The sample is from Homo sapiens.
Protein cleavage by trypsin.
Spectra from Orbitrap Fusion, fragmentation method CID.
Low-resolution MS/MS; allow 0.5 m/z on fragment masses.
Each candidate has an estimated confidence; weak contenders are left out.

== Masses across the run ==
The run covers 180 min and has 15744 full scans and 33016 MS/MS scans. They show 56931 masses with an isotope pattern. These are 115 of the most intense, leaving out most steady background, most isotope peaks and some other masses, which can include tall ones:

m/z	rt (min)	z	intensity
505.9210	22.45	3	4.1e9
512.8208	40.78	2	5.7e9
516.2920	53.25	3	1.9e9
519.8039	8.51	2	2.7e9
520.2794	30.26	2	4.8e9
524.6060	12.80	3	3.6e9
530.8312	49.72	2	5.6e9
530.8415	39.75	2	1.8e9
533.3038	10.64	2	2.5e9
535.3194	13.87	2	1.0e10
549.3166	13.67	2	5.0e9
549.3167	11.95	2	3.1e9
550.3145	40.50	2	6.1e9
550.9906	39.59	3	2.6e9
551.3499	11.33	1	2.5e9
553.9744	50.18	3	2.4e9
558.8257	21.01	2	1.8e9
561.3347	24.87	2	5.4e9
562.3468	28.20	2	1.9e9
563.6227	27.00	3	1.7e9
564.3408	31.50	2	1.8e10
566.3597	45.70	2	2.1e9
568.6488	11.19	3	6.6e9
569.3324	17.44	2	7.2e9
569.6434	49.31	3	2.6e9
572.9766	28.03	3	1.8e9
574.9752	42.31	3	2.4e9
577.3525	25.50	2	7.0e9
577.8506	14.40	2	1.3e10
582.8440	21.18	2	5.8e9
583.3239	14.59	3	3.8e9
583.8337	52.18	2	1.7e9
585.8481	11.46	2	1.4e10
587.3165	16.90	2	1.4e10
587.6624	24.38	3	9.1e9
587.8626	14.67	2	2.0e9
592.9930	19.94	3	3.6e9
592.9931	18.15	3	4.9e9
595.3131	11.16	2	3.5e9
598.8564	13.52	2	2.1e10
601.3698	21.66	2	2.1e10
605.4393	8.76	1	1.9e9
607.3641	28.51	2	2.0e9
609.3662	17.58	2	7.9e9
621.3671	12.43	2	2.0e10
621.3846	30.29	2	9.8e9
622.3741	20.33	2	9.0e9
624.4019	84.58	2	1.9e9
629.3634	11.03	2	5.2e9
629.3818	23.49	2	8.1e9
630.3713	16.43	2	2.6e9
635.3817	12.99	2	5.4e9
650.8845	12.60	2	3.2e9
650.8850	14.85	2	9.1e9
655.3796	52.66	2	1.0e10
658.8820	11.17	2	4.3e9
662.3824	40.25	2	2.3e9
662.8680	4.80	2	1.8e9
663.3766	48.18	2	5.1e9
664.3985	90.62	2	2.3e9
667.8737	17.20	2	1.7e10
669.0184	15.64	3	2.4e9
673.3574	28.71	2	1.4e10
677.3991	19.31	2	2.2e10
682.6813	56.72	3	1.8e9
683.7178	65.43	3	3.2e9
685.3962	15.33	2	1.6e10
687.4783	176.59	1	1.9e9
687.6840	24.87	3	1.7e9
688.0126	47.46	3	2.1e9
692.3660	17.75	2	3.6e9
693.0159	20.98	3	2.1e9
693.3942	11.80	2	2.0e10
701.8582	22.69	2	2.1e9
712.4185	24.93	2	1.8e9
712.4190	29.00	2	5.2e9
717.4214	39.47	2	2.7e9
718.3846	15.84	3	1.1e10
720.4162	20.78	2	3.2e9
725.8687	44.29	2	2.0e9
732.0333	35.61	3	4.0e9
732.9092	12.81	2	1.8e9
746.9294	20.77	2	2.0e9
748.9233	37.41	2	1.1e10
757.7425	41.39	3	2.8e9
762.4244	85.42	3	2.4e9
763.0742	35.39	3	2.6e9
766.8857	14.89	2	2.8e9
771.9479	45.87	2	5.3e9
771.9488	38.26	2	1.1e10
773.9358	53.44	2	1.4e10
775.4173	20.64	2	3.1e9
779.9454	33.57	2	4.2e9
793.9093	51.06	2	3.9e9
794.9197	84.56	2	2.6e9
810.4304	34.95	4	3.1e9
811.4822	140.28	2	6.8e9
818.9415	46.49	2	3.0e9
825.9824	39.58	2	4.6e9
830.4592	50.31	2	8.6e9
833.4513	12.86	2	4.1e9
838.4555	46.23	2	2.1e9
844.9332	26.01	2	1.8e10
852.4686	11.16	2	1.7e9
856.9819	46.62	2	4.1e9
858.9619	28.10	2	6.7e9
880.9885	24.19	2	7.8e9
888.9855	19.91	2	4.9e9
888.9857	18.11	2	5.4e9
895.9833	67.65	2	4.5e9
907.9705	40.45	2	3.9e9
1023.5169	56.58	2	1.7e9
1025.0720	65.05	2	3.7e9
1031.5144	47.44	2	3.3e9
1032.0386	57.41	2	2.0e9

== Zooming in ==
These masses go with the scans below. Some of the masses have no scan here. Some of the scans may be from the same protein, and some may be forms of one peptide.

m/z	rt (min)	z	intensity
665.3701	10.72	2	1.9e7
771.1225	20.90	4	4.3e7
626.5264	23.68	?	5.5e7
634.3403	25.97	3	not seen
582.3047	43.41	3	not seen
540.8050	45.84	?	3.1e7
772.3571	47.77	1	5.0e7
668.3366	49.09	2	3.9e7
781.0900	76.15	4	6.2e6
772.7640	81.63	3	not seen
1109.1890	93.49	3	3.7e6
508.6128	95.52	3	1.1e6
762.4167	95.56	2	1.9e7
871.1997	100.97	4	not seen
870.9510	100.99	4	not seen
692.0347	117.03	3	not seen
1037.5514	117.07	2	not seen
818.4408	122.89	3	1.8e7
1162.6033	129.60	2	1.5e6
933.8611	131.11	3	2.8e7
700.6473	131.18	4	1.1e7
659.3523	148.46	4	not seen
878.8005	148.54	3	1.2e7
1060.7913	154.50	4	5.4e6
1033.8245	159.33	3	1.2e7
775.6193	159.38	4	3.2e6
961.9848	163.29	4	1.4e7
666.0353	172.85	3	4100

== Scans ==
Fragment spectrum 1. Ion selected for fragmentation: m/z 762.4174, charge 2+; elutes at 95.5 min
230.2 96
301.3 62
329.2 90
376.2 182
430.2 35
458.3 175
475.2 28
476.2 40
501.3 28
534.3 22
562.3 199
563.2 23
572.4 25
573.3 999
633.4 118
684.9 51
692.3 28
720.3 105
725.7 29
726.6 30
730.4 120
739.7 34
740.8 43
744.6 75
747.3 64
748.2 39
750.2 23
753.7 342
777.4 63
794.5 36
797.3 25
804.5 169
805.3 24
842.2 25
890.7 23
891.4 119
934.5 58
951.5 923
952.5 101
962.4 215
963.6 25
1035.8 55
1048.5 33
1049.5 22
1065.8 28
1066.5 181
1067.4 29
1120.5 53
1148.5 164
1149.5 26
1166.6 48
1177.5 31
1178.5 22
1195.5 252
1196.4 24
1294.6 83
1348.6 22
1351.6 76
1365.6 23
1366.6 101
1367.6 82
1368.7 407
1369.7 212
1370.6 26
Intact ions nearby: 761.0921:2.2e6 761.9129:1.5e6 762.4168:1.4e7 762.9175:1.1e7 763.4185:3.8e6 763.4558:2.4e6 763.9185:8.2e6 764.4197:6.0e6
Peak identities: 573.3 (b(3)), 951.5 (y(6)), 753.7 (parent-H2O 2+), 1195.5 (y(8)), 962.4 (b(7)), 562.3 (y(2)), 376.2 (y(1)), 1066.5 (y(7)), 458.3 (b(2)), 804.5 (y(5)), 1148.5 (b(8)), 730.4 (y(4)-NH3), 891.4 (b(6)), 633.4 (y(3)), 720.3 (b(4)), 952.5 (y(6) M+1), 329.2 (b(1)), 747.3 (y(4)), 777.4 (b(5)), 301.3 (a(1)), 1120.5 (a(8)), 748.2 (y(4) M+1), 430.2 (a(2)), 1048.5 (y(7)-H2O), 1177.5 (y(8)-H2O), 1067.4 (y(7) M+1), 1149.5 (b(8) M+1), 963.6 (b(7) M+1), 1196.4 (y(8) M+1), 805.3 (y(5) M+1), 563.2 (y(2) M+1)
Interpretation: (+229.16)-VEDFGNAWK(+229.16) [0.99]
Protein: von Willebrand factor (VWF, P04275)

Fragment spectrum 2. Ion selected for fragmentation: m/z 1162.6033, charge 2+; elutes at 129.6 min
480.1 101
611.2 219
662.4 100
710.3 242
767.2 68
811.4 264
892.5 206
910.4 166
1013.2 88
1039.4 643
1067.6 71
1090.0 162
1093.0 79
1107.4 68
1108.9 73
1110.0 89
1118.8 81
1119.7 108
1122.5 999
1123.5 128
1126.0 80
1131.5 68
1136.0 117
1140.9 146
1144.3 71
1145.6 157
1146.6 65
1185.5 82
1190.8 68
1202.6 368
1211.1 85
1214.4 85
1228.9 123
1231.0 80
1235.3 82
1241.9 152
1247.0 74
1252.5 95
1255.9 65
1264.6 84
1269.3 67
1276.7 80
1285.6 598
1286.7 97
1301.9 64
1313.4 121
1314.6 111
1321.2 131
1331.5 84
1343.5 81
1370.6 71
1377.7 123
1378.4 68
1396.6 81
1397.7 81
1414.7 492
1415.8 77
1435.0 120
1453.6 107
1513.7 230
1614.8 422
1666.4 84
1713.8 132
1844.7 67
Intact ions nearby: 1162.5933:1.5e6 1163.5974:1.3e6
Peak identities: 1122.5 (y(8)), 1039.4 (b(7)), 1285.6 (y(9)), 1414.7 (y(10)), 1614.8 (y(12)), 1202.6 (b(8)), 811.4 (b(5)), 710.3 (b(4)), 1513.7 (y(11)), 611.2 (b(3)), 892.5 (b(6)-H2O), 910.4 (b(6)), 1713.8 (y(13)), 1123.5 (y(8) M+1), 480.1 (b(2)), 662.4 (y(4)), 1286.7 (y(9) M+1), 1396.6 (y(10)-H2O), 1397.7 (y(10)-H2O M+1), 1415.8 (y(10) M+1)
Interpretation: (+229.16)-SYMVTVEYPFSEAQSK(+229.16) [0.99]
Protein: von Willebrand factor (VWF, P04275)

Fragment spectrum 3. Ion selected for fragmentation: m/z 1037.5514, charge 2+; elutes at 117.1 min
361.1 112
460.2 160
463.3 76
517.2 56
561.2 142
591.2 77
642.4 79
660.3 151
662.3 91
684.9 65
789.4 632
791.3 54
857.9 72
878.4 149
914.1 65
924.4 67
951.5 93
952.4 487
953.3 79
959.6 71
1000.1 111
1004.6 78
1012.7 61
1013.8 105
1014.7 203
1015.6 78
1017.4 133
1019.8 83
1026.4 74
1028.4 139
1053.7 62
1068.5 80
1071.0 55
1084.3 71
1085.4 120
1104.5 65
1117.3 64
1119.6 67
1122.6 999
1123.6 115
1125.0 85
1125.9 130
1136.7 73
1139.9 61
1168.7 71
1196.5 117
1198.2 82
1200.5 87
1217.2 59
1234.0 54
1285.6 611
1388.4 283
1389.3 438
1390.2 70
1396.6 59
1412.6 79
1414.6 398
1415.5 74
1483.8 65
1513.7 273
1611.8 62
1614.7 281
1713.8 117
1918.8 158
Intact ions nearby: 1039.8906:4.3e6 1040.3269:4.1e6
Against scan 2, the neutral mass is about 250.10 Da lighter. Shared peaks include scan 2's y(4), y(8), y(9), y(10), y(11), y(12) and y(13). Shifted by that mass: that scan's b(3) to 361.1 (b(1) here), b(4) to 460.2 (b(2) here), b(5) to 561.2 (b(3) here), b(6) to 660.3 (b(4) here), b(7) to 789.4 (b(5) here).
Peak identities: 1122.6 (y(8)), 789.4 (b(5)), 1285.6 (y(9)), 952.4 (b(6)), 1414.6 (y(10)), 1614.7 (y(12)), 1513.7 (y(11)), 460.2 (b(2)), 660.3 (b(4)), 878.4 (y(6)), 561.2 (b(3)), 1028.4 (parent-H2O 2+), 1713.8 (y(13)), 1196.5 (b(8)), 1123.6 (y(8) M+1), 361.1 (b(1)), 662.3 (y(4)), 642.4 (b(4)-H2O), 953.3 (b(6) M+1), 1412.6 (b(10)), 591.2 (y(3)), 463.3 (y(2)), 1415.5 (y(10) M+1), 857.9 (y(13) 2+), 924.4 (a(6)), 1483.8 (b(11)), 1104.5 (y(8)-H2O), 1611.8 (b(12)), 1396.6 (y(10)-H2O), 791.3 (y(5))
Interpretation: (+229.16)-MVTVEYPFSEAQSK(+229.16) [0.99]
Protein: von Willebrand factor (VWF, P04275)

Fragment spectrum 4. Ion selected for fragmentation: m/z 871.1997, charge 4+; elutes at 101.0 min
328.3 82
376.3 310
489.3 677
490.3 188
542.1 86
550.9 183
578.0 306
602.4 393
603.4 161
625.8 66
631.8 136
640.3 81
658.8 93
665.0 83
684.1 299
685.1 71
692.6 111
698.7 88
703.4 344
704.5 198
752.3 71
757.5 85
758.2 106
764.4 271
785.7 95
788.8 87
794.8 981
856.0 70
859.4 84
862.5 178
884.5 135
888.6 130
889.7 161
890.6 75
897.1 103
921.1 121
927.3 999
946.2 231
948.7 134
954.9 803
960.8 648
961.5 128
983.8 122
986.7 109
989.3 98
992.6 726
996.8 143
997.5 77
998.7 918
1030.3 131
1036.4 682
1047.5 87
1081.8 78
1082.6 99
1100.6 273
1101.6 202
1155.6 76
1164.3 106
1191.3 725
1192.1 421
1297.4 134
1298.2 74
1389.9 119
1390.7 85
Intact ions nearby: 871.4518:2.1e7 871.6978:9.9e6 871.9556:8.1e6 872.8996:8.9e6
Peak identities: 794.8 (y(12) 2+ or b(18) 3+), 1191.3 (b(18) 2+), 489.3 (y(2)), 960.8 (b(23) 3+), 602.4 (y(3)), 703.4 (y(4)), 376.3 (y(1)), 578.0 (b(8) 2+), 684.1 (b(10) 2+), 1100.6 (y(8)), 1101.6 (y(8) M+1), 704.5 (y(4) M+1), 490.3 (y(2) M+1), 550.9 (y(8) 2+), 603.4 (y(3) M+1), 996.8 (b(15) 2+), 631.8 (b(14) 3+), 1297.4 (b(20) 2+), 888.6 (y(6)), 1389.9 (b(22) 2+), 1164.3 (y(18) 2+), 1082.6 (y(8)-H2O), 1047.5 (b(16) 2+), 328.3 (b(4) 2+)
Interpretation: (+229.16)-RPGDVWTLPDQC(+57.02)HTVTC(+57.02)QPDGQTLLK(+229.16) selected as M+1 [0.60]; else (+229.16)-RPGDVWTLPDQ(+0.98)C(+57.02)HTVTC(+57.02)QPDGQTLLK(+229.16) [0.15]
Protein: von Willebrand factor (VWF, P04275), if the peptide is right

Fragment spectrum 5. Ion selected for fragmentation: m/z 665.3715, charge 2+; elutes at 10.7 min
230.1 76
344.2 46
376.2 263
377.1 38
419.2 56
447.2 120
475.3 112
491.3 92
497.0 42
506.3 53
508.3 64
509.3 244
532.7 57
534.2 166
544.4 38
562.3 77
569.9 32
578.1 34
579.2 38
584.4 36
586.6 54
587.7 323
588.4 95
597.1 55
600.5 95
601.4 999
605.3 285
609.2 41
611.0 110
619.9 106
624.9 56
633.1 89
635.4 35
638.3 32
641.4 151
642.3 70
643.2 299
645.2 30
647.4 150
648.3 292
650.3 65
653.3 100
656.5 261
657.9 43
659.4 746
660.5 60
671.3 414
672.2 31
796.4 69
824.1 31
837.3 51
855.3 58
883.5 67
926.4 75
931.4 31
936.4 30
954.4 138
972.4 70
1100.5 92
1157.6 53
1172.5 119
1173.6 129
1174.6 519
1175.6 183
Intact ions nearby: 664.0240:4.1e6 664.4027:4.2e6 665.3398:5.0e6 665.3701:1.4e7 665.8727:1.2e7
Peak identities: 659.4 (y(4)), 671.3 (b(4)), 643.2 (a(4)), 376.2 (y(1)), 656.5 (parent-H2O 2+), 534.2 (b(3)), 641.4 (y(4)-H2O), 954.4 (b(7)), 447.2 (b(2)), 475.3 (y(2)), 653.3 (b(4)-H2O), 562.3 (y(3)), 926.4 (a(7)), 642.3 (y(4)-H2O M+1), 796.4 (y(5)), 883.5 (y(6)), 660.5 (y(4) M+1), 855.3 (b(6)), 419.2 (a(2)), 506.3 (a(3)), 837.3 (b(6)-H2O), 377.1 (y(1) M+1), 544.4 (y(3)-H2O), 672.2 (b(4) M+1), 936.4 (b(7)-H2O)
Interpretation: (+229.16)-GC(+57.02)SHPSVK(+229.16) [0.99]
Protein: von Willebrand factor (VWF, P04275)

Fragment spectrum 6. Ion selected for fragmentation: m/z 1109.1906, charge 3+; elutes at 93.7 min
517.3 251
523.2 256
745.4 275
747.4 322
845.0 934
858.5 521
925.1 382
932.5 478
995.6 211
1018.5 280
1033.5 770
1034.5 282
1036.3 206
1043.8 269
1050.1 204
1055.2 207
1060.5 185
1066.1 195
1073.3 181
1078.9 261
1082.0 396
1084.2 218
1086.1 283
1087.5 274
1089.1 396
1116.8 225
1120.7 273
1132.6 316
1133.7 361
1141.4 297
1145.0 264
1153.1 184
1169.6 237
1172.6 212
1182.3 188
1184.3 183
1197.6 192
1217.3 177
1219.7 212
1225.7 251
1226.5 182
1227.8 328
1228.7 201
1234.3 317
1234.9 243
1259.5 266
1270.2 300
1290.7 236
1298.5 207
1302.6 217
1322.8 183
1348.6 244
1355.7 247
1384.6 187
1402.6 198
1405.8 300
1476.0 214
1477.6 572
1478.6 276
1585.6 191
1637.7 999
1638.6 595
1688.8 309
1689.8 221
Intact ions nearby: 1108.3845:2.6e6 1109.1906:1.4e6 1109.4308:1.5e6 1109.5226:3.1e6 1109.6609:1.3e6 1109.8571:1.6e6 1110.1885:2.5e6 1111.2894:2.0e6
Peak identities: 1637.7 (b(11)), 845.0 (y(13) 2+), 1033.5 (y(7)), 1638.6 (b(11) M+1), 1477.6 (b(10)), 858.5 (b(5)), 932.5 (y(6)), 925.1 (y(14) 2+), 747.4 (y(4)), 1234.3 (y(19) 2+), 1132.6 (y(8)), 1688.8 (y(13)), 1405.8 (y(10)), 1034.5 (y(7) M+1), 1018.5 (b(6)), 1478.6 (b(10) M+1), 745.4 (b(4)), 1087.5 (b(7)-H2O), 523.2 (y(2)), 517.3 (y(7) 2+), 1348.6 (b(9)), 1689.8 (y(13) M+1), 1476.0 (b(23) 2+), 1402.6 (b(22) 2+), 1197.6 (b(18) 2+), 1384.6 (y(21) 2+)
Interpretation: (+229.16)-NSQWIC(+57.02)SNEEC(+57.02)PGEC(+57.02)LVTGQSHFK(+229.16) [0.99]
Protein: von Willebrand factor (VWF, P04275)

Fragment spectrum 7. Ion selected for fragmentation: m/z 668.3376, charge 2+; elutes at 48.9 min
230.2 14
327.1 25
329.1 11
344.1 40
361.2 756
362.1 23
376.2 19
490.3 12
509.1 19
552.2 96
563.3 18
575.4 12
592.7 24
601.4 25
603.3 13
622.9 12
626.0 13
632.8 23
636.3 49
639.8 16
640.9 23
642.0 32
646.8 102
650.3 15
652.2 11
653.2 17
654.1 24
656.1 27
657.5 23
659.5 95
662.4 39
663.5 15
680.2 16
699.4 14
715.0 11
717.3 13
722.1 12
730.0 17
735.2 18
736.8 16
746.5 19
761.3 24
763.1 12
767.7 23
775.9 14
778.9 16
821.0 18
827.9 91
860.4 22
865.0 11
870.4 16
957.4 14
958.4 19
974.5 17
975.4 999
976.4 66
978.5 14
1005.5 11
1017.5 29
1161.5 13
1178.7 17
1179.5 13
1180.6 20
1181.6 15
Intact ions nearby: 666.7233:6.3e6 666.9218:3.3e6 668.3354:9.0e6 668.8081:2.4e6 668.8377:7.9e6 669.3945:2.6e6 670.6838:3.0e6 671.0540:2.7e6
Peak identities: 975.4 (b(7)), 361.2 (y(2)), 659.5 (parent-H2O 2+), 976.4 (b(7) M+1), 344.1 (y(2)-NH3), 601.4 (b(4)), 761.3 (b(5)), 362.1 (y(2) M+1), 860.4 (b(6))
Interpretation: (+229.16)-TNGVC(+57.02)VDWR [0.98]
Protein: von Willebrand factor (VWF, P04275)

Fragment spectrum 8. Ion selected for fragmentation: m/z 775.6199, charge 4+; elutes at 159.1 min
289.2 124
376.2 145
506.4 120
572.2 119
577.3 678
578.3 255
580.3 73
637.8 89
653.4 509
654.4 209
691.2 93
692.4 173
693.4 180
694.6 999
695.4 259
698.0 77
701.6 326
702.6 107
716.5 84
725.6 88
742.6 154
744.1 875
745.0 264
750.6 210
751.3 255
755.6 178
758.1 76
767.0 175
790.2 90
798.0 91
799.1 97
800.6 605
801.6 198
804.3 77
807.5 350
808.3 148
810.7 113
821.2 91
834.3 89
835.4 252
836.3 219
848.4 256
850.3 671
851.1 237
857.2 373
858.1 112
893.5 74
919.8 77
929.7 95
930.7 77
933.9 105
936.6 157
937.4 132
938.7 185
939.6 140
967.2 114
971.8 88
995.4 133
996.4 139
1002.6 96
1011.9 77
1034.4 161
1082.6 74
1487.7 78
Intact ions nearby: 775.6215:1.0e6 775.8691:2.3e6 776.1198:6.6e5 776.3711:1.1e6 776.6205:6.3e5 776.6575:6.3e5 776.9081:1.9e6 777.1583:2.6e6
Peak identities: 694.6 (b(9) 2+), 744.1 (b(10) 2+), 577.3 (y(5)), 850.3 (b(12) 2+), 800.6 (b(11) 2+), 653.4 (b(3)), 857.2 (y(15) 2+), 807.5 (y(14) 2+ or b(5)), 701.6 (y(12) 2+), 578.3 (y(5) M+1), 835.4 (y(8)), 654.4 (b(3) M+1), 938.7 (y(16) 2+), 692.4 (y(12)-H2O 2+), 936.6 (b(6)), 995.4 (y(9)), 289.2 (y(5) 2+), 506.4 (b(2)), 1002.6 (y(17) 2+), 929.7 (y(16)-H2O 2+), 691.2 (y(6)), 971.8 (b(14) 2+), 1082.6 (y(18) 2+)
Interpretation: (+229.16)-YLFPGEC(+57.02)QYVLVQDYC(+57.02)GSNPGTFR [0.99]
Protein: von Willebrand factor (VWF, P04275)

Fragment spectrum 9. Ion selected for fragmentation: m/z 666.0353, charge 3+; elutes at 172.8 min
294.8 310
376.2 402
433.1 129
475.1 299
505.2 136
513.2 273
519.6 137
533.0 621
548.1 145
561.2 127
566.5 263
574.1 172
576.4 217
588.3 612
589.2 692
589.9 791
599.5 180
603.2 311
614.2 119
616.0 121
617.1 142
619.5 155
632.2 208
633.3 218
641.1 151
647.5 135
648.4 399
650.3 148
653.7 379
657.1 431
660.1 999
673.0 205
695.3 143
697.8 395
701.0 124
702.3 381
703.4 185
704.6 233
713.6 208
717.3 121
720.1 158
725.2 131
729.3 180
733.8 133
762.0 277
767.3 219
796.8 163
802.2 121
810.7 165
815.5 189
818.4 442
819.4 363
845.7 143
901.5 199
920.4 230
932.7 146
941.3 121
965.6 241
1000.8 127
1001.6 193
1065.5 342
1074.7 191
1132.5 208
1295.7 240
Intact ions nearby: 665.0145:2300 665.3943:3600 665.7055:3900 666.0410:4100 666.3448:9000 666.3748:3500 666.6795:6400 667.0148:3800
Peak identities: 589.2 (b(9) 2+), 533.0 (b(8) 2+), 588.3 (y(3)), 818.4 (y(5)), 376.2 (y(1)), 294.8 (y(3) 2+), 704.6 (b(11) 2+), 576.4 (y(8) 2+), 901.5 (b(7)), 810.7 (b(13) 2+), 548.1 (y(7) 2+)
Interpretation: (+229.16)-SLGIIMGYIDDPDK(+229.16) selected as M+1 [0.99]
Protein: RAB11-binding protein RELCH (RELCH, Q9P260)

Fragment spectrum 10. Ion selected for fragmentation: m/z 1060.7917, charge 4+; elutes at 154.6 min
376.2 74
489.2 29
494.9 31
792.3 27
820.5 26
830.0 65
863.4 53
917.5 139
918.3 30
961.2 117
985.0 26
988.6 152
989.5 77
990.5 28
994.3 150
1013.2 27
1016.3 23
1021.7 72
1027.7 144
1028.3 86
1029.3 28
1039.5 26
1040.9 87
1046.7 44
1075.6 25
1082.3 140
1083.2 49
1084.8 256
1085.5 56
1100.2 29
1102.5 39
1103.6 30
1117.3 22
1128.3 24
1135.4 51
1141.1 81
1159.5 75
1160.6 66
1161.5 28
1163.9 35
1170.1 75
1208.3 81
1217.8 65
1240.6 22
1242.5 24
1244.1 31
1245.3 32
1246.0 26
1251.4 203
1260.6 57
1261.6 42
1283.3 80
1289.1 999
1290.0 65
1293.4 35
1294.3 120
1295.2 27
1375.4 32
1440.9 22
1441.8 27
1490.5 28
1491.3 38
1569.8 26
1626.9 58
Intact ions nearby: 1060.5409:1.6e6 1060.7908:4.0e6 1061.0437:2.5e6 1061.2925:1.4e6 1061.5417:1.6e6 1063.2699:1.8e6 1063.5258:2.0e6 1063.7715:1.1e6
Peak identities: 1084.8 (b(27) 3+), 988.6 (y(7)), 1027.7 (b(25) 3+), 1082.3 (b(17) 2+), 917.5 (b(22) 3+), 961.2 (b(23) 3+), 1208.3 (b(31) 3+), 1283.3 (y(33) 3+), 989.5 (y(7) M+1), 1159.5 (y(9)), 376.2 (y(1)), 1160.6 (y(9) M+1), 1260.6 (y(10)), 1085.5 (y(8)-NH3), 1261.6 (y(10) M+1), 1102.5 (y(8)), 1375.4 (b(22) 2+), 494.9 (y(7) 2+), 1244.1 (b(20) 2+), 1103.6 (y(8) M+1), 489.2 (y(2)), 820.5 (y(5)), 1440.9 (b(23) 2+)
Interpretation: (+229.16)-YLSDHSFLVSQGDREQAPNLVYMVTGNPASDEIK(+229.16) selected as M+1 [0.60]; else (+229.16)-YLSDHSFLVSQGDREQAPNLVYMVTGN(+0.98)PASDEIK(+229.16) [0.30]; else (+229.16)-YLSDHSFLVSQGDREQAPN(+0.98)LVYMVTGNPASDEIK(+229.16) [0.10]
Either deamidation, or the instrument picked a heavier isotope.
Protein: von Willebrand factor (VWF, P04275)

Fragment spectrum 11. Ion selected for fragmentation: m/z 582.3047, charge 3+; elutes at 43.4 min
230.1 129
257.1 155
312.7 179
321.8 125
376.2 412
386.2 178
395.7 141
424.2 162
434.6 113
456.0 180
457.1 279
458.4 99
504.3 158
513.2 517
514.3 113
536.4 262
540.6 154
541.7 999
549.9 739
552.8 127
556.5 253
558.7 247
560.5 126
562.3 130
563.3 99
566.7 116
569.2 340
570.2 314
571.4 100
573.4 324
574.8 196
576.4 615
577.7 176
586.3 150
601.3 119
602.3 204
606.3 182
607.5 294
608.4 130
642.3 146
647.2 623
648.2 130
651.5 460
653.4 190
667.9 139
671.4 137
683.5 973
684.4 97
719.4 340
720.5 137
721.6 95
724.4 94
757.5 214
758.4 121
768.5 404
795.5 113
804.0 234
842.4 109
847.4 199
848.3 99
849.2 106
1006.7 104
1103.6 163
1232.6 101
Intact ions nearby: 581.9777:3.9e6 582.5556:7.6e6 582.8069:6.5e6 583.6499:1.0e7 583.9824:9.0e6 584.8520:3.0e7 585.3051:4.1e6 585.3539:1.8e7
Peak identities: 549.9 (y(7) 2+), 647.2 (b(4)), 576.4 (parent-H2O 3+), 513.2 (y(2)), 376.2 (y(1)), 757.5 (y(4)), 1103.6 (b(8)), 257.1 (y(2) 2+), 642.3 (y(3)), 648.2 (b(4) M+1), 321.8 (y(3) 2+), 758.4 (y(4) M+1), 514.3 (y(2) M+1), 1232.6 (b(9))
Interpretation: (+229.16)-VTGC(+57.02)PPFDEHK(+229.16) [0.85]
Protein: von Willebrand factor (VWF, P04275)

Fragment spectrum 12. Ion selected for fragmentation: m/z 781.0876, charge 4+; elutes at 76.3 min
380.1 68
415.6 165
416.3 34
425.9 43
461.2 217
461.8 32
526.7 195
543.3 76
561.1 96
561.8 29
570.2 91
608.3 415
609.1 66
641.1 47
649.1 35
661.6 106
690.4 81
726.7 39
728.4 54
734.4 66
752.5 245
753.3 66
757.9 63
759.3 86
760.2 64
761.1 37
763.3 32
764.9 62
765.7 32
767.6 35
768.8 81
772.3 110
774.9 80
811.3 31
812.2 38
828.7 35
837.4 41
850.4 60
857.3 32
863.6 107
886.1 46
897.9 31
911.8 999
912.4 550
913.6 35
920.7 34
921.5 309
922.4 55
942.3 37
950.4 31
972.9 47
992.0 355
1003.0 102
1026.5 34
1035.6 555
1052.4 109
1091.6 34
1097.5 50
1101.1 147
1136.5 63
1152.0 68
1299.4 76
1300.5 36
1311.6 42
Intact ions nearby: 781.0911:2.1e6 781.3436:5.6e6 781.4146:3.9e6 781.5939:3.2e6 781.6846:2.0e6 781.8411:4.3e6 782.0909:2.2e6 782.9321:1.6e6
Peak identities: 911.8 (y(15) 2+), 1035.6 (y(17) 2+ or b(16) 2+), 608.3 (y(15) 3+ or y(5)-H2O), 992.0 (y(16) 2+), 921.5 (b(6)), 461.2 (b(6) 2+), 526.7 (y(8) 2+ or b(7) 2+), 1101.1 (y(18) 2+), 1052.4 (y(8) or b(7)), 863.6 (y(14) 2+), 570.2 (y(14)-H2O 3+ or b(8) 2+), 690.4 (b(4)), 543.3 (b(3)), 1136.5 (y(19) 2+), 850.4 (b(5)), 922.4 (b(6) M+1), 1311.6 (y(10)-H2O)
Interpretation: (+229.16)-TPDFC(+57.02)AMSC(+57.02)PPSLVYNHC(+57.02)EHGC(+57.02)PR [0.90]
Protein: von Willebrand factor (VWF, P04275)

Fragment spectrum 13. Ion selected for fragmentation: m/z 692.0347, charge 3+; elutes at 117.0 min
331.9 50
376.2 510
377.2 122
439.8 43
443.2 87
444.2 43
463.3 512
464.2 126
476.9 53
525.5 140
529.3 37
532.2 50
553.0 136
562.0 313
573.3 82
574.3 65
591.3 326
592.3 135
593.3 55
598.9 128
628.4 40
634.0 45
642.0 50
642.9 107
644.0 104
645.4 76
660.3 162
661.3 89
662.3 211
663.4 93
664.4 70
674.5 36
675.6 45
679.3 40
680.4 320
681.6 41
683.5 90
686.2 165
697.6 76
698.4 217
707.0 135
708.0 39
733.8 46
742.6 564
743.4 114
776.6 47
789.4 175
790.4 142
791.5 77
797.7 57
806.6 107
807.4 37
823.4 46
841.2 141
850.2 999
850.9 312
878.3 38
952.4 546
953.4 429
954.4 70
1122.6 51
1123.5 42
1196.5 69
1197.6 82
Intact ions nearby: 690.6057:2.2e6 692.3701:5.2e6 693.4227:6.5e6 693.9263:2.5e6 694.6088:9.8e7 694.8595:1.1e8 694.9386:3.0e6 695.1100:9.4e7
The same neutral mass as scan 3, in a different charge state and at about the same time. Shared peaks include that scan's b(5), b(6), b(8), y(2), y(3), y(4), y(6) and y(8).
Peak identities: 850.2 (b(13) 2+), 742.6 (b(11) 2+), 952.4 (b(6)), 463.3 (y(2)), 376.2 (y(1)), 591.3 (y(3)), 562.0 (y(8) 2+), 662.3 (y(4)), 789.4 (b(5)), 686.2 (parent-H2O 3+), 660.3 (b(4)), 525.5 (b(7) 2+), 553.0 (y(8)-H2O 2+), 592.3 (y(3) M+1), 707.0 (b(10) 2+), 598.9 (b(8) 2+), 464.2 (y(2) M+1), 377.2 (y(1) M+1), 806.6 (b(12) 2+), 663.4 (y(4) M+1), 661.3 (b(4) M+1), 573.3 (y(3)-H2O), 645.4 (y(4)-NH3), 1196.5 (b(8)), 1122.6 (y(8)), 439.8 (y(6) 2+), 1123.5 (y(8) M+1), 878.3 (y(6))
Interpretation: (+229.16)-MVTVEYPFSEAQSK(+229.16) [0.99]
Protein: von Willebrand factor (VWF, P04275)

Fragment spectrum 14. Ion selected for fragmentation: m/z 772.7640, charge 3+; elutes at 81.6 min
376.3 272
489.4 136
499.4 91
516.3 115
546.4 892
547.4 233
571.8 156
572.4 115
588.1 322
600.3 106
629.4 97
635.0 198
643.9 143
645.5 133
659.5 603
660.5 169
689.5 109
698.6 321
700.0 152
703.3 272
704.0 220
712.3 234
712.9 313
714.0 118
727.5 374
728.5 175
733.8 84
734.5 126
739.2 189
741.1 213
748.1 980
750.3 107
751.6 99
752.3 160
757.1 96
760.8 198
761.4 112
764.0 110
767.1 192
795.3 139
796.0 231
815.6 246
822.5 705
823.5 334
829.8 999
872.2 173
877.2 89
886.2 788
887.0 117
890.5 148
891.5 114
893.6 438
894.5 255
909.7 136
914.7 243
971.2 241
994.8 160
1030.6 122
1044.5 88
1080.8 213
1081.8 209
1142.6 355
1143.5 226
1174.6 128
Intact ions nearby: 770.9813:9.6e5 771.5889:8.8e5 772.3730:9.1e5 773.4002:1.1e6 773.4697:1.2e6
Peak identities: 829.8 (b(13) 2+), 748.1 (b(12) 2+), 546.4 (y(3)), 886.2 (b(14) 2+), 822.5 (y(5)), 659.5 (y(4)), 893.6 (y(6)), 727.5 (b(5)), 1142.6 (b(8)), 823.5 (y(5) M+1), 588.1 (y(9) 2+), 703.3 (b(11)-H2O 2+), 376.3 (y(1)), 894.5 (y(6) M+1), 914.7 (b(15) 2+), 971.2 (b(16) 2+), 712.3 (b(11) 2+), 547.4 (y(3) M+1), 1143.5 (b(8) M+1), 635.0 (b(10)-H2O 2+), 767.1 (parent-H2O 3+), 728.5 (b(5) M+1), 660.5 (y(4) M+1), 994.8 (y(16) 2+), 571.8 (b(8) 2+), 890.5 (b(6)), 643.9 (b(10) 2+), 489.4 (y(2)), 909.7 (y(14) 2+), 645.5 (y(10) 2+), 1174.6 (y(9)), 1030.6 (y(7)), 600.3 (b(9) 2+), 499.4 (b(3))
Interpretation: (+229.16)-VAVVEYHDGSHAYIGLK(+229.16) [0.99]
Protein: von Willebrand factor (VWF, P04275)

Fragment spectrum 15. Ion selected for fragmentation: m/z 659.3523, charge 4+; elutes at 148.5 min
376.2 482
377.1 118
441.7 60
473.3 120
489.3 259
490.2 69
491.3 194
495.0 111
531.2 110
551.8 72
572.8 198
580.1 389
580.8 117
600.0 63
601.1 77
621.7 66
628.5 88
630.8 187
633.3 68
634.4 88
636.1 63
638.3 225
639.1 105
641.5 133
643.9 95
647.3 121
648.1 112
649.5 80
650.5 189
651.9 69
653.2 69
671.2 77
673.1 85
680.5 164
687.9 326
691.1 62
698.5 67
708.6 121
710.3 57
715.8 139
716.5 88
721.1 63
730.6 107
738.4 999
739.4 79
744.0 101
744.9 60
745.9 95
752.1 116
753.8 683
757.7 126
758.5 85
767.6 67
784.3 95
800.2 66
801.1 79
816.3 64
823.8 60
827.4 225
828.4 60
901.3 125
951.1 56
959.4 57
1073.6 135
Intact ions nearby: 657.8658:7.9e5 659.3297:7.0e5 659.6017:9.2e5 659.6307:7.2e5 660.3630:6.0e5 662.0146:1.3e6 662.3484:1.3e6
Peak identities: 738.4 (b(11) 2+), 376.2 (y(1)), 580.1 (y(9) 2+), 687.9 (b(10) 2+), 489.3 (y(2)), 638.3 (b(4)-NH3 or b(9) 2+), 827.4 (y(13) 2+), 630.8 (y(10) 2+), 680.5 (y(11) 2+), 1073.6 (b(18) 2+), 377.1 (y(1) M+1), 495.0 (y(7) 2+), 745.9 (y(12) 2+), 716.5 (y(4)-NH3), 551.8 (y(8) 2+), 490.2 (y(2) M+1)
Interpretation: (+229.16)-EQAPNLVYMVTGNPASDEIK(+229.16) [0.90]
Protein: von Willebrand factor (VWF, P04275)

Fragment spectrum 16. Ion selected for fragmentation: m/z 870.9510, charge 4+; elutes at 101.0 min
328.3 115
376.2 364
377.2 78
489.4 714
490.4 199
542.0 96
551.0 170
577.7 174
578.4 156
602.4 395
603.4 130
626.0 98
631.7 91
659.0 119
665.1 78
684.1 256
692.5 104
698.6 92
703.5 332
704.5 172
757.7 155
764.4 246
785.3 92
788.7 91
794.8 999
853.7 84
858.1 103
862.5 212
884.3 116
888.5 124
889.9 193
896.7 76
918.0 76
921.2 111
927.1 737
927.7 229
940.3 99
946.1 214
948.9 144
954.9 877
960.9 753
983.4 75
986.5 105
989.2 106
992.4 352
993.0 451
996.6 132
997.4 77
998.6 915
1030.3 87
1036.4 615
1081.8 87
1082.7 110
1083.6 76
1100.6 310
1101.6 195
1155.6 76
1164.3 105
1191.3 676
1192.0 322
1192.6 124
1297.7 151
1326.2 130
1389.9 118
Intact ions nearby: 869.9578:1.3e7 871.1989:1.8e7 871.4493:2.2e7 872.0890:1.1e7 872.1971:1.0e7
Peak identities: 794.8 (b(18) 3+ or y(12) 2+), 927.1 (b(22) 3+), 489.4 (y(2)), 1191.3 (b(18) 2+), 602.4 (y(3)), 376.2 (y(1)), 703.5 (y(4)), 1100.6 (y(8)), 684.1 (b(10) 2+), 490.4 (y(2) M+1), 1101.6 (y(8) M+1), 577.7 (b(8) 2+), 704.5 (y(4) M+1), 551.0 (y(8) 2+), 996.6 (b(15) 2+), 603.4 (y(3) M+1), 888.5 (y(6)), 1389.9 (b(22) 2+), 884.3 (b(21) 3+), 328.3 (b(4) 2+), 1082.7 (y(8)-H2O), 986.5 (y(7)-NH3), 1164.3 (y(18) 2+), 698.6 (b(16) 3+), 631.7 (b(14) 3+), 377.2 (y(1) M+1), 896.7 (b(13) 2+)
Interpretation: (+229.16)-RPGDVWTLPDQC(+57.02)HTVTC(+57.02)QPDGQTLLK(+229.16) [0.99]
Protein: von Willebrand factor (VWF, P04275)

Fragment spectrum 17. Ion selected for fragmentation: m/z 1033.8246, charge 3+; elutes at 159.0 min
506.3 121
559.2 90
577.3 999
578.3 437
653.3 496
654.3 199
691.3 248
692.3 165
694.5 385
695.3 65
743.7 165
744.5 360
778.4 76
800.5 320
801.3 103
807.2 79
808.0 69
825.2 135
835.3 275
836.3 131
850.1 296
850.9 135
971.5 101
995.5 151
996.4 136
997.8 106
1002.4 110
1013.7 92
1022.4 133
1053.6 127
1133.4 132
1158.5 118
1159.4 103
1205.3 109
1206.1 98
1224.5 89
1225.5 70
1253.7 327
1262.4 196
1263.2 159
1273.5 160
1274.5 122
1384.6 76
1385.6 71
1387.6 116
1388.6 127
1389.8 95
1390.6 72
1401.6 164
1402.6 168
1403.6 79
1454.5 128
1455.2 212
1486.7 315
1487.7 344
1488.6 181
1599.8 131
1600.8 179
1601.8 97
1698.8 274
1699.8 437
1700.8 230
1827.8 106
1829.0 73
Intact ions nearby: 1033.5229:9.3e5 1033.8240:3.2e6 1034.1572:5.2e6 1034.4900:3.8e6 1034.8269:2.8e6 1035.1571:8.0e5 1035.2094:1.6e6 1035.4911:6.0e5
The same neutral mass as scan 8, at another charge and at about the same time. Recurring here: that scan's b(11) 2+, b(12) 2+, b(14) 2+, y(5), y(6), y(8), y(9) and y(17) 2+.
Peak identities: 577.3 (y(5)), 653.3 (b(3)), 578.3 (y(5) M+1), 694.5 (b(9) 2+), 1487.7 (b(10) M+1), 800.5 (b(11) 2+), 1486.7 (b(10)), 850.1 (b(12) 2+), 835.3 (y(8)), 1698.8 (b(12)), 691.3 (y(6)), 654.3 (b(3) M+1), 1262.4 (b(19) 2+), 1402.6 (y(12) M+1), 1401.6 (y(12)), 1273.5 (y(11)), 995.5 (y(9)), 1133.4 (b(16) 2+), 1599.8 (b(11)), 836.3 (y(8) M+1), 1274.5 (y(11) M+1), 506.3 (b(2)), 1158.5 (y(10)), 1387.6 (b(9)), 1002.4 (y(17) 2+), 1205.3 (b(18) 2+), 1159.4 (y(10) M+1), 971.5 (b(14) 2+), 1389.8 (b(22) 2+), 559.2 (y(5)-H2O), 1224.5 (b(8)), 807.2 (y(14) 2+), 1384.6 (y(12)-NH3), 778.4 (y(7)), 1385.6 (y(12)-NH3 M+1), 1225.5 (b(8) M+1)
Interpretation: (+229.16)-YLFPGEC(+57.02)QYVLVQDYC(+57.02)GSNPGTFR [0.99]
Protein: von Willebrand factor (VWF, P04275)

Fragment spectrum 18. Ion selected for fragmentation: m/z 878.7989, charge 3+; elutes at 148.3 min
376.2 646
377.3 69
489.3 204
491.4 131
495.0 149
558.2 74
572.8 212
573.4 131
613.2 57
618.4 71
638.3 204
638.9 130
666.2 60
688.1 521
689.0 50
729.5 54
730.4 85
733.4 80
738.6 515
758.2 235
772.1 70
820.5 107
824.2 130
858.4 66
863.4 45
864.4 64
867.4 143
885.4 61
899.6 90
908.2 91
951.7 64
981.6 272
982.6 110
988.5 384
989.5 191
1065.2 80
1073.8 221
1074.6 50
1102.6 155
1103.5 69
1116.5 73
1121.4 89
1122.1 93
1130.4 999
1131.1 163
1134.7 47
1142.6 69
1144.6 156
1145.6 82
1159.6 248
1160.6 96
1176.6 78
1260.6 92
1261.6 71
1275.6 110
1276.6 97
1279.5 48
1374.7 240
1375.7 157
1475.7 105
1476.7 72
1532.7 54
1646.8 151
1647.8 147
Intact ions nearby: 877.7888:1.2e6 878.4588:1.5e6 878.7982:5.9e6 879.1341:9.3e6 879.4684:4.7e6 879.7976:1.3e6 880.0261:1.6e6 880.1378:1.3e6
The same neutral mass as scan 15, in a different charge state and at about the same time. Shared peaks include that scan's b(10) 2+, b(11) 2+, b(18) 2+, y(1), y(2) and y(7) 2+.
Peak identities: 1130.4 (b(19) 2+), 376.2 (y(1)), 688.1 (b(10) 2+), 738.6 (b(11) 2+), 988.5 (y(7)), 981.6 (b(7)), 1159.6 (y(9)), 1374.7 (b(10)), 1073.8 (b(18) 2+), 572.8 (b(8) 2+), 489.3 (y(2)), 638.3 (b(4)-NH3 or b(9) 2+), 989.5 (y(7) M+1), 1375.7 (b(10) M+1), 1144.6 (b(8)), 1102.6 (y(8)), 1646.8 (b(13)), 495.0 (y(7) 2+), 1647.8 (b(13) M+1), 491.4 (b(7) 2+), 824.2 (b(13) 2+), 982.6 (b(7) M+1), 1275.6 (b(9)), 820.5 (y(5)), 1475.7 (b(11)), 1276.6 (b(9) M+1), 1160.6 (y(9) M+1), 1260.6 (y(10)), 908.2 (b(15) 2+), 1145.6 (b(8) M+1), 733.4 (y(4)), 558.2 (b(3)), 1476.7 (b(11) M+1), 1261.6 (y(10) M+1), 618.4 (y(3)), 377.3 (y(1) M+1), 1142.6 (y(9)-NH3), 1103.5 (y(8) M+1), 864.4 (b(6)-H2O), 951.7 (b(16) 2+), 729.5 (b(11)-H2O 2+), 1532.7 (b(12)), 863.4 (b(14)-H2O 2+)
Interpretation: (+229.16)-EQAPNLVYMVTGNPASDEIK(+229.16) [0.99]
Protein: von Willebrand factor (VWF, P04275)

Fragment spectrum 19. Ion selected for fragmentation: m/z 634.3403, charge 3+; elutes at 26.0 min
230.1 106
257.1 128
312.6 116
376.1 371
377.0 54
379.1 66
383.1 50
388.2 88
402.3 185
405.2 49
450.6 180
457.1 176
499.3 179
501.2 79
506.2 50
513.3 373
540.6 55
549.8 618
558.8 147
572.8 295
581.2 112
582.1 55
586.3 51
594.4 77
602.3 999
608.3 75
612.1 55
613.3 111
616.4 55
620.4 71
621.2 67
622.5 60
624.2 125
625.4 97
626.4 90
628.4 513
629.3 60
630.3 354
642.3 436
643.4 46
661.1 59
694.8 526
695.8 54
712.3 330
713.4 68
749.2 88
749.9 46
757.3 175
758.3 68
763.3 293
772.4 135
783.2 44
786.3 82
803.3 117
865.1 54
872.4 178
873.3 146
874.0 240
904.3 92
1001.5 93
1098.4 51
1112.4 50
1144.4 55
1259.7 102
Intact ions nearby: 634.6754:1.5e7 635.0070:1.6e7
Against scan 11, this peptide measures about 156.11 Da heavier. Shared peaks include that scan's y(1), y(2), y(2) 2+, y(3), y(4) and y(7) 2+. Moved by the same mass: that scan's b(4) to 803.3 (b(5) here), b(8) to 1259.7 (b(9) here).
Peak identities: 549.8 (y(7) 2+), 694.8 (b(10) 2+), 628.4 (parent-H2O 3+), 642.3 (y(3)), 513.3 (y(2)), 376.1 (y(1)), 630.3 (b(9) 2+ or y(8) 2+), 572.8 (b(8) 2+), 763.3 (b(11) 2+), 402.3 (b(5) 2+), 450.6 (b(6) 2+), 499.3 (b(7) 2+), 757.3 (y(4)), 257.1 (y(2) 2+), 624.2 (y(3)-H2O), 803.3 (b(5)), 1259.7 (b(9)), 1001.5 (y(6)), 904.3 (y(5)), 786.3 (b(5)-NH3), 501.2 (y(6) 2+), 379.1 (y(4) 2+), 1144.4 (b(8)), 377.0 (y(1) M+1), 1098.4 (y(7)), 586.3 (b(3))
Interpretation: (+229.16)-RVTGC(+57.02)PPFDEHK(+229.16) [0.99]
Protein: von Willebrand factor (VWF, P04275)

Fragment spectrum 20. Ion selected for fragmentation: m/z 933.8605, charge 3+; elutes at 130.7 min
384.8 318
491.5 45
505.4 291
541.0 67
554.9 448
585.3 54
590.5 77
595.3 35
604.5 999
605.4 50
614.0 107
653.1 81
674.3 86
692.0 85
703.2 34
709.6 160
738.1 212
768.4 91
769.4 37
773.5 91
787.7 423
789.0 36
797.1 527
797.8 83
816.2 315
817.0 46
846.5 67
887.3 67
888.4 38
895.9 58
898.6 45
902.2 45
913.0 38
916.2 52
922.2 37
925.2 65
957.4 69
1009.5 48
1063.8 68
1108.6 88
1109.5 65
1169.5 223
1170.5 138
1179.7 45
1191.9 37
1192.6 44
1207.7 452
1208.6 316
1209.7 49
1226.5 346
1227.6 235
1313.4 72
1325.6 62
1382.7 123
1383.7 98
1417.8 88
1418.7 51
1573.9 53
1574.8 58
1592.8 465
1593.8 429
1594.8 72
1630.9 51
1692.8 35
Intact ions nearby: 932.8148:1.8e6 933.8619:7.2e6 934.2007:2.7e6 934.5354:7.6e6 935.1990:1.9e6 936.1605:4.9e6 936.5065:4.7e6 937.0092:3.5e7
Peak identities: 604.5 (b(9) 2+), 797.1 (y(15) 2+), 1592.8 (y(15)), 1207.7 (b(9) or y(23) 2+), 554.9 (b(8) 2+), 1593.8 (y(15) M+1), 787.7 (b(13) 2+), 1226.5 (y(11)), 384.8 (b(5) 2+), 816.2 (b(14) 2+), 505.4 (b(7) 2+), 1227.6 (y(11) M+1), 1169.5 (y(10)), 738.1 (b(12) 2+), 709.6 (b(11) 2+), 1170.5 (y(10) M+1), 1382.7 (y(13)), 614.0 (y(11) 2+), 1383.7 (y(13) M+1), 773.5 (y(6)), 768.4 (b(5)), 1417.8 (b(11)), 1108.6 (b(8)), 674.3 (y(5)), 692.0 (y(13) 2+), 653.1 (b(10) 2+), 1313.4 (b(23) 2+), 1063.8 (b(19) 2+), 846.5 (y(16) 2+), 887.3 (y(7)), 1109.5 (b(8) M+1), 1325.6 (y(12)), 895.9 (y(17) 2+), 1574.8 (y(15)-H2O), 585.3 (y(10) 2+), 1573.9 (b(13)), 1418.7 (b(11) M+1), 1630.9 (b(14)), 1009.5 (b(7)), 1179.7 (a(9)), 1192.6 (b(21) 2+), 888.4 (y(7) M+1), 769.4 (b(5) M+1)
Interpretation: (+229.16)-RLPGDIQVVPIGVGPNANVQELER [0.99]
Protein: von Willebrand factor (VWF, P04275)

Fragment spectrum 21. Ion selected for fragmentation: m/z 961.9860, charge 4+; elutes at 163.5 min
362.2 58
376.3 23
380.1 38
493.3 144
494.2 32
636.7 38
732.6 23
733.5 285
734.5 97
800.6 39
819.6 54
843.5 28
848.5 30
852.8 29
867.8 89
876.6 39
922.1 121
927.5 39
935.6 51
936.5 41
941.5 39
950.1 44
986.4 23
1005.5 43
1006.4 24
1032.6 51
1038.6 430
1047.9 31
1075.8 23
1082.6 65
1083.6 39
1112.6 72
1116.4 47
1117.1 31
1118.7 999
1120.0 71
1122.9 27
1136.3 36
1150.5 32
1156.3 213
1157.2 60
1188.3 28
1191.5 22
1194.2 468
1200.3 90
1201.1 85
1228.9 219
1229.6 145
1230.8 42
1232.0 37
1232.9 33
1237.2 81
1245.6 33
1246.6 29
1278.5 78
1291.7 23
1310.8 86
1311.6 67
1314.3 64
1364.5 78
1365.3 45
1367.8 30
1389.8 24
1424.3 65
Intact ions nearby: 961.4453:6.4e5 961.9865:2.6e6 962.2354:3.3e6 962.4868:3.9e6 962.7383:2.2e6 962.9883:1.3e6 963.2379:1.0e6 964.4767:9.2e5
Peak identities: 1118.7 (b(10)), 1038.6 (b(28) 3+), 733.5 (y(4)), 1228.9 (y(19) 2+), 1156.3 (y(29) 3+), 493.3 (b(4)), 922.1 (b(25) 3+), 734.5 (y(4) M+1), 1200.3 (y(18) 2+), 867.8 (b(24) 3+ or b(17)-H2O 2+), 1082.6 (y(7)), 362.2 (b(3)-H2O), 935.6 (y(6)), 950.1 (b(18) 2+), 1005.5 (b(9)), 1083.6 (y(7) M+1), 380.1 (b(3)), 1245.6 (y(8)), 494.2 (b(4) M+1), 848.5 (y(5)), 1246.6 (y(8) M+1), 1389.8 (b(13)), 1006.4 (b(9) M+1), 376.3 (y(1))
Interpretation: HELLPSVNDITAVGPAHFYATNDHYFSDPFLK(+229.16) [0.99]
Protein: Serum paraoxonase/arylesterase 2 (PON2, Q15165)

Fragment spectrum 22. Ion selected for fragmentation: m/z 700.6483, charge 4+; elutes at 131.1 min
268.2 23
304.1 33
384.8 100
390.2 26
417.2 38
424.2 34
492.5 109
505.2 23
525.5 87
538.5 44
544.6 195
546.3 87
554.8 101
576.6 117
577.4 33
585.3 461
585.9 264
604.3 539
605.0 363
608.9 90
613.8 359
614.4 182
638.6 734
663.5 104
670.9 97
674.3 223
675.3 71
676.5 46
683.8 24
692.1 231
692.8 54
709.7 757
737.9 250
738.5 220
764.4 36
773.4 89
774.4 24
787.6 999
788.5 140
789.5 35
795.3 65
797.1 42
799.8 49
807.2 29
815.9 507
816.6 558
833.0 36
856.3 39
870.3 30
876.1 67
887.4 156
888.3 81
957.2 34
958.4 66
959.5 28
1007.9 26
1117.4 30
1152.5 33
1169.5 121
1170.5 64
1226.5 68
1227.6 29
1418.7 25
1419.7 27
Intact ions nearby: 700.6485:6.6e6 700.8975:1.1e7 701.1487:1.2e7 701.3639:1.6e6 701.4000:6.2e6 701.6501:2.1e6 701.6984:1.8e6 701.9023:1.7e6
Same neutral mass as scan 20, at another charge and at about the same time. Shared peaks include scan 20's y(6), y(7), y(10), y(10) 2+, y(11), y(11) 2+, y(13) 2+ and y(15) 2+.
Peak identities: 787.6 (b(13) 2+), 709.7 (b(11) 2+), 604.3 (b(9) 2+), 815.9 (b(14) 2+), 585.3 (y(10) 2+), 613.8 (y(11) 2+), 737.9 (b(12) 2+), 692.1 (y(13) 2+), 674.3 (y(5)), 887.4 (y(7)), 1169.5 (y(10)), 663.5 (y(12) 2+), 554.8 (b(8) 2+), 384.8 (b(5) 2+), 773.4 (y(6)), 546.3 (y(4)), 888.3 (y(7) M+1), 675.3 (y(5) M+1), 1226.5 (y(11)), 958.4 (y(8)), 1170.5 (y(10) M+1), 797.1 (y(15) 2+), 417.2 (y(3)), 957.2 (b(17) 2+), 1152.5 (y(10)-NH3), 304.1 (y(2)), 870.3 (y(7)-NH3), 1227.6 (y(11) M+1), 959.5 (y(8) M+1), 774.4 (y(6) M+1), 505.2 (b(7) 2+)
Interpretation: (+229.16)-RLPGDIQVVPIGVGPNANVQELER [0.99]
Protein: von Willebrand factor (VWF, P04275)

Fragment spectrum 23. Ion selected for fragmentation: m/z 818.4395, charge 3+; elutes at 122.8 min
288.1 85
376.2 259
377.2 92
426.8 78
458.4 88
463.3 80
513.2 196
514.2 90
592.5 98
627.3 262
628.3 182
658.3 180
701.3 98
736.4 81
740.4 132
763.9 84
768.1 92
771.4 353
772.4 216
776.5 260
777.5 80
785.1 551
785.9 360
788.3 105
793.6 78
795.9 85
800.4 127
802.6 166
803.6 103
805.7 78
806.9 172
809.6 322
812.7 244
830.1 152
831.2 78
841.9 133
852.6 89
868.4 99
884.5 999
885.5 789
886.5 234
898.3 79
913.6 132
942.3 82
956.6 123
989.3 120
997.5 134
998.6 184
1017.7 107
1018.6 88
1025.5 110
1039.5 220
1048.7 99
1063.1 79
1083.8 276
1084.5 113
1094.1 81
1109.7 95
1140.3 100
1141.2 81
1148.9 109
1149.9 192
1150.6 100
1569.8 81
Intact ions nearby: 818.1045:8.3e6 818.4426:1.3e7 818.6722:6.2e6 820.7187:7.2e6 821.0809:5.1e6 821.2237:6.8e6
Peak identities: 884.5 (b(6)), 785.1 (y(10) 2+), 771.4 (b(5)), 627.3 (y(3)), 376.2 (y(1)), 812.7 (parent-H2O 3+), 1039.5 (b(15) 2+), 772.4 (b(5) M+1), 513.2 (y(2)), 998.6 (y(14) 2+), 658.3 (b(4)), 997.5 (y(6)), 841.9 (y(11) 2+), 740.4 (y(4)), 868.4 (y(5)), 592.5 (y(7) 2+), 377.2 (y(1) M+1), 514.2 (y(2) M+1), 458.4 (b(2)), 1569.8 (y(10)), 1063.1 (y(15) 2+), 898.3 (y(12) 2+), 793.6 (b(11) 2+)
Interpretation: (+229.16)-VEAELLPQ(+0.98)C(+57.02)WEQINHK(+229.16) [0.70]; else (+229.16)-VEAELLPQC(+57.02)WEQINHK(+229.16) selected as M+1 [0.05]
Either deamidation, or the instrument picked a heavier isotope.
Protein: RAB11-binding protein RELCH (RELCH, Q9P260), if the peptide is right

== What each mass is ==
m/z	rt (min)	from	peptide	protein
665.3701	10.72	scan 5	(+229.16)-GC(+57.02)SHPSVK(+229.16)	VWF
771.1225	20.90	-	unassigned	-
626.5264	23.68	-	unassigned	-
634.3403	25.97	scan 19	(+229.16)-RVTGC(+57.02)PPFDEHK(+229.16)	VWF
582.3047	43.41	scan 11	(+229.16)-VTGC(+57.02)PPFDEHK(+229.16)	VWF
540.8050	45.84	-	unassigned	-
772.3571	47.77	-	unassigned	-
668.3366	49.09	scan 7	(+229.16)-TNGVC(+57.02)VDWR	VWF
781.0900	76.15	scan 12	(+229.16)-TPDFC(+57.02)AMSC(+57.02)PPSLVYNHC(+57.02)EHGC(+57.02)PR	VWF
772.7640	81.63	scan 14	(+229.16)-VAVVEYHDGSHAYIGLK(+229.16)	VWF
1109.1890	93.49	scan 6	(+229.16)-NSQWIC(+57.02)SNEEC(+57.02)PGEC(+57.02)LVTGQSHFK(+229.16)	VWF
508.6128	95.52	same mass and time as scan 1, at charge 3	(+229.16)-VEDFGNAWK(+229.16)	VWF
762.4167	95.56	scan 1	(+229.16)-VEDFGNAWK(+229.16)	VWF
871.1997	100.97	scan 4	(+229.16)-RPGDVWTLPDQC(+57.02)HTVTC(+57.02)QPDGQTLLK(+229.16) selected as M+1 (uncertain)	VWF, if the peptide is right
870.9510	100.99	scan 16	(+229.16)-RPGDVWTLPDQC(+57.02)HTVTC(+57.02)QPDGQTLLK(+229.16)	VWF
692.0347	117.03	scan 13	(+229.16)-MVTVEYPFSEAQSK(+229.16)	VWF
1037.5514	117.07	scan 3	(+229.16)-MVTVEYPFSEAQSK(+229.16)	VWF
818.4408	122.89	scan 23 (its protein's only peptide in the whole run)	(+229.16)-VEAELLPQ(+0.98)C(+57.02)WEQINHK(+229.16) (uncertain)	RELCH, if the peptide is right (rests on one peptide)
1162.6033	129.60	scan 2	(+229.16)-SYMVTVEYPFSEAQSK(+229.16)	VWF
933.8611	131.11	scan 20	(+229.16)-RLPGDIQVVPIGVGPNANVQELER	VWF
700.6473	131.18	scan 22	(+229.16)-RLPGDIQVVPIGVGPNANVQELER	VWF
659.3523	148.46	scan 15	(+229.16)-EQAPNLVYMVTGNPASDEIK(+229.16)	VWF
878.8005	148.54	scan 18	(+229.16)-EQAPNLVYMVTGNPASDEIK(+229.16)	VWF
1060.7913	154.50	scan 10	(+229.16)-YLSDHSFLVSQGDREQAPNLVYMVTGNPASDEIK(+229.16) selected as M+1 (uncertain)	VWF
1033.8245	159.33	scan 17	(+229.16)-YLFPGEC(+57.02)QYVLVQDYC(+57.02)GSNPGTFR	VWF
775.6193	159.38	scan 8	(+229.16)-YLFPGEC(+57.02)QYVLVQDYC(+57.02)GSNPGTFR	VWF
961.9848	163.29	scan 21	HELLPSVNDITAVGPAHFYATNDHYFSDPFLK(+229.16)	PON2
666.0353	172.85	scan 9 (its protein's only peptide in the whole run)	(+229.16)-SLGIIMGYIDDPDK(+229.16) selected as M+1	RELCH (rests on one peptide)

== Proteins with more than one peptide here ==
- Scans 1, 2, 3, 5, 6, 7, 8, 10, 11, 12, 13, 14, 15, 16, 17, 18, 19, 20 and 22: 15 peptides of von Willebrand factor (VWF, P04275). These scans cover residues 374-397, 546-554, 883-906, 913-920, 1316-1332, 1543-1558, 1584-1641, 1888-1913, 2186-2218 and 2689-2700 of its 2813 residues. Scan 4 may belong here too.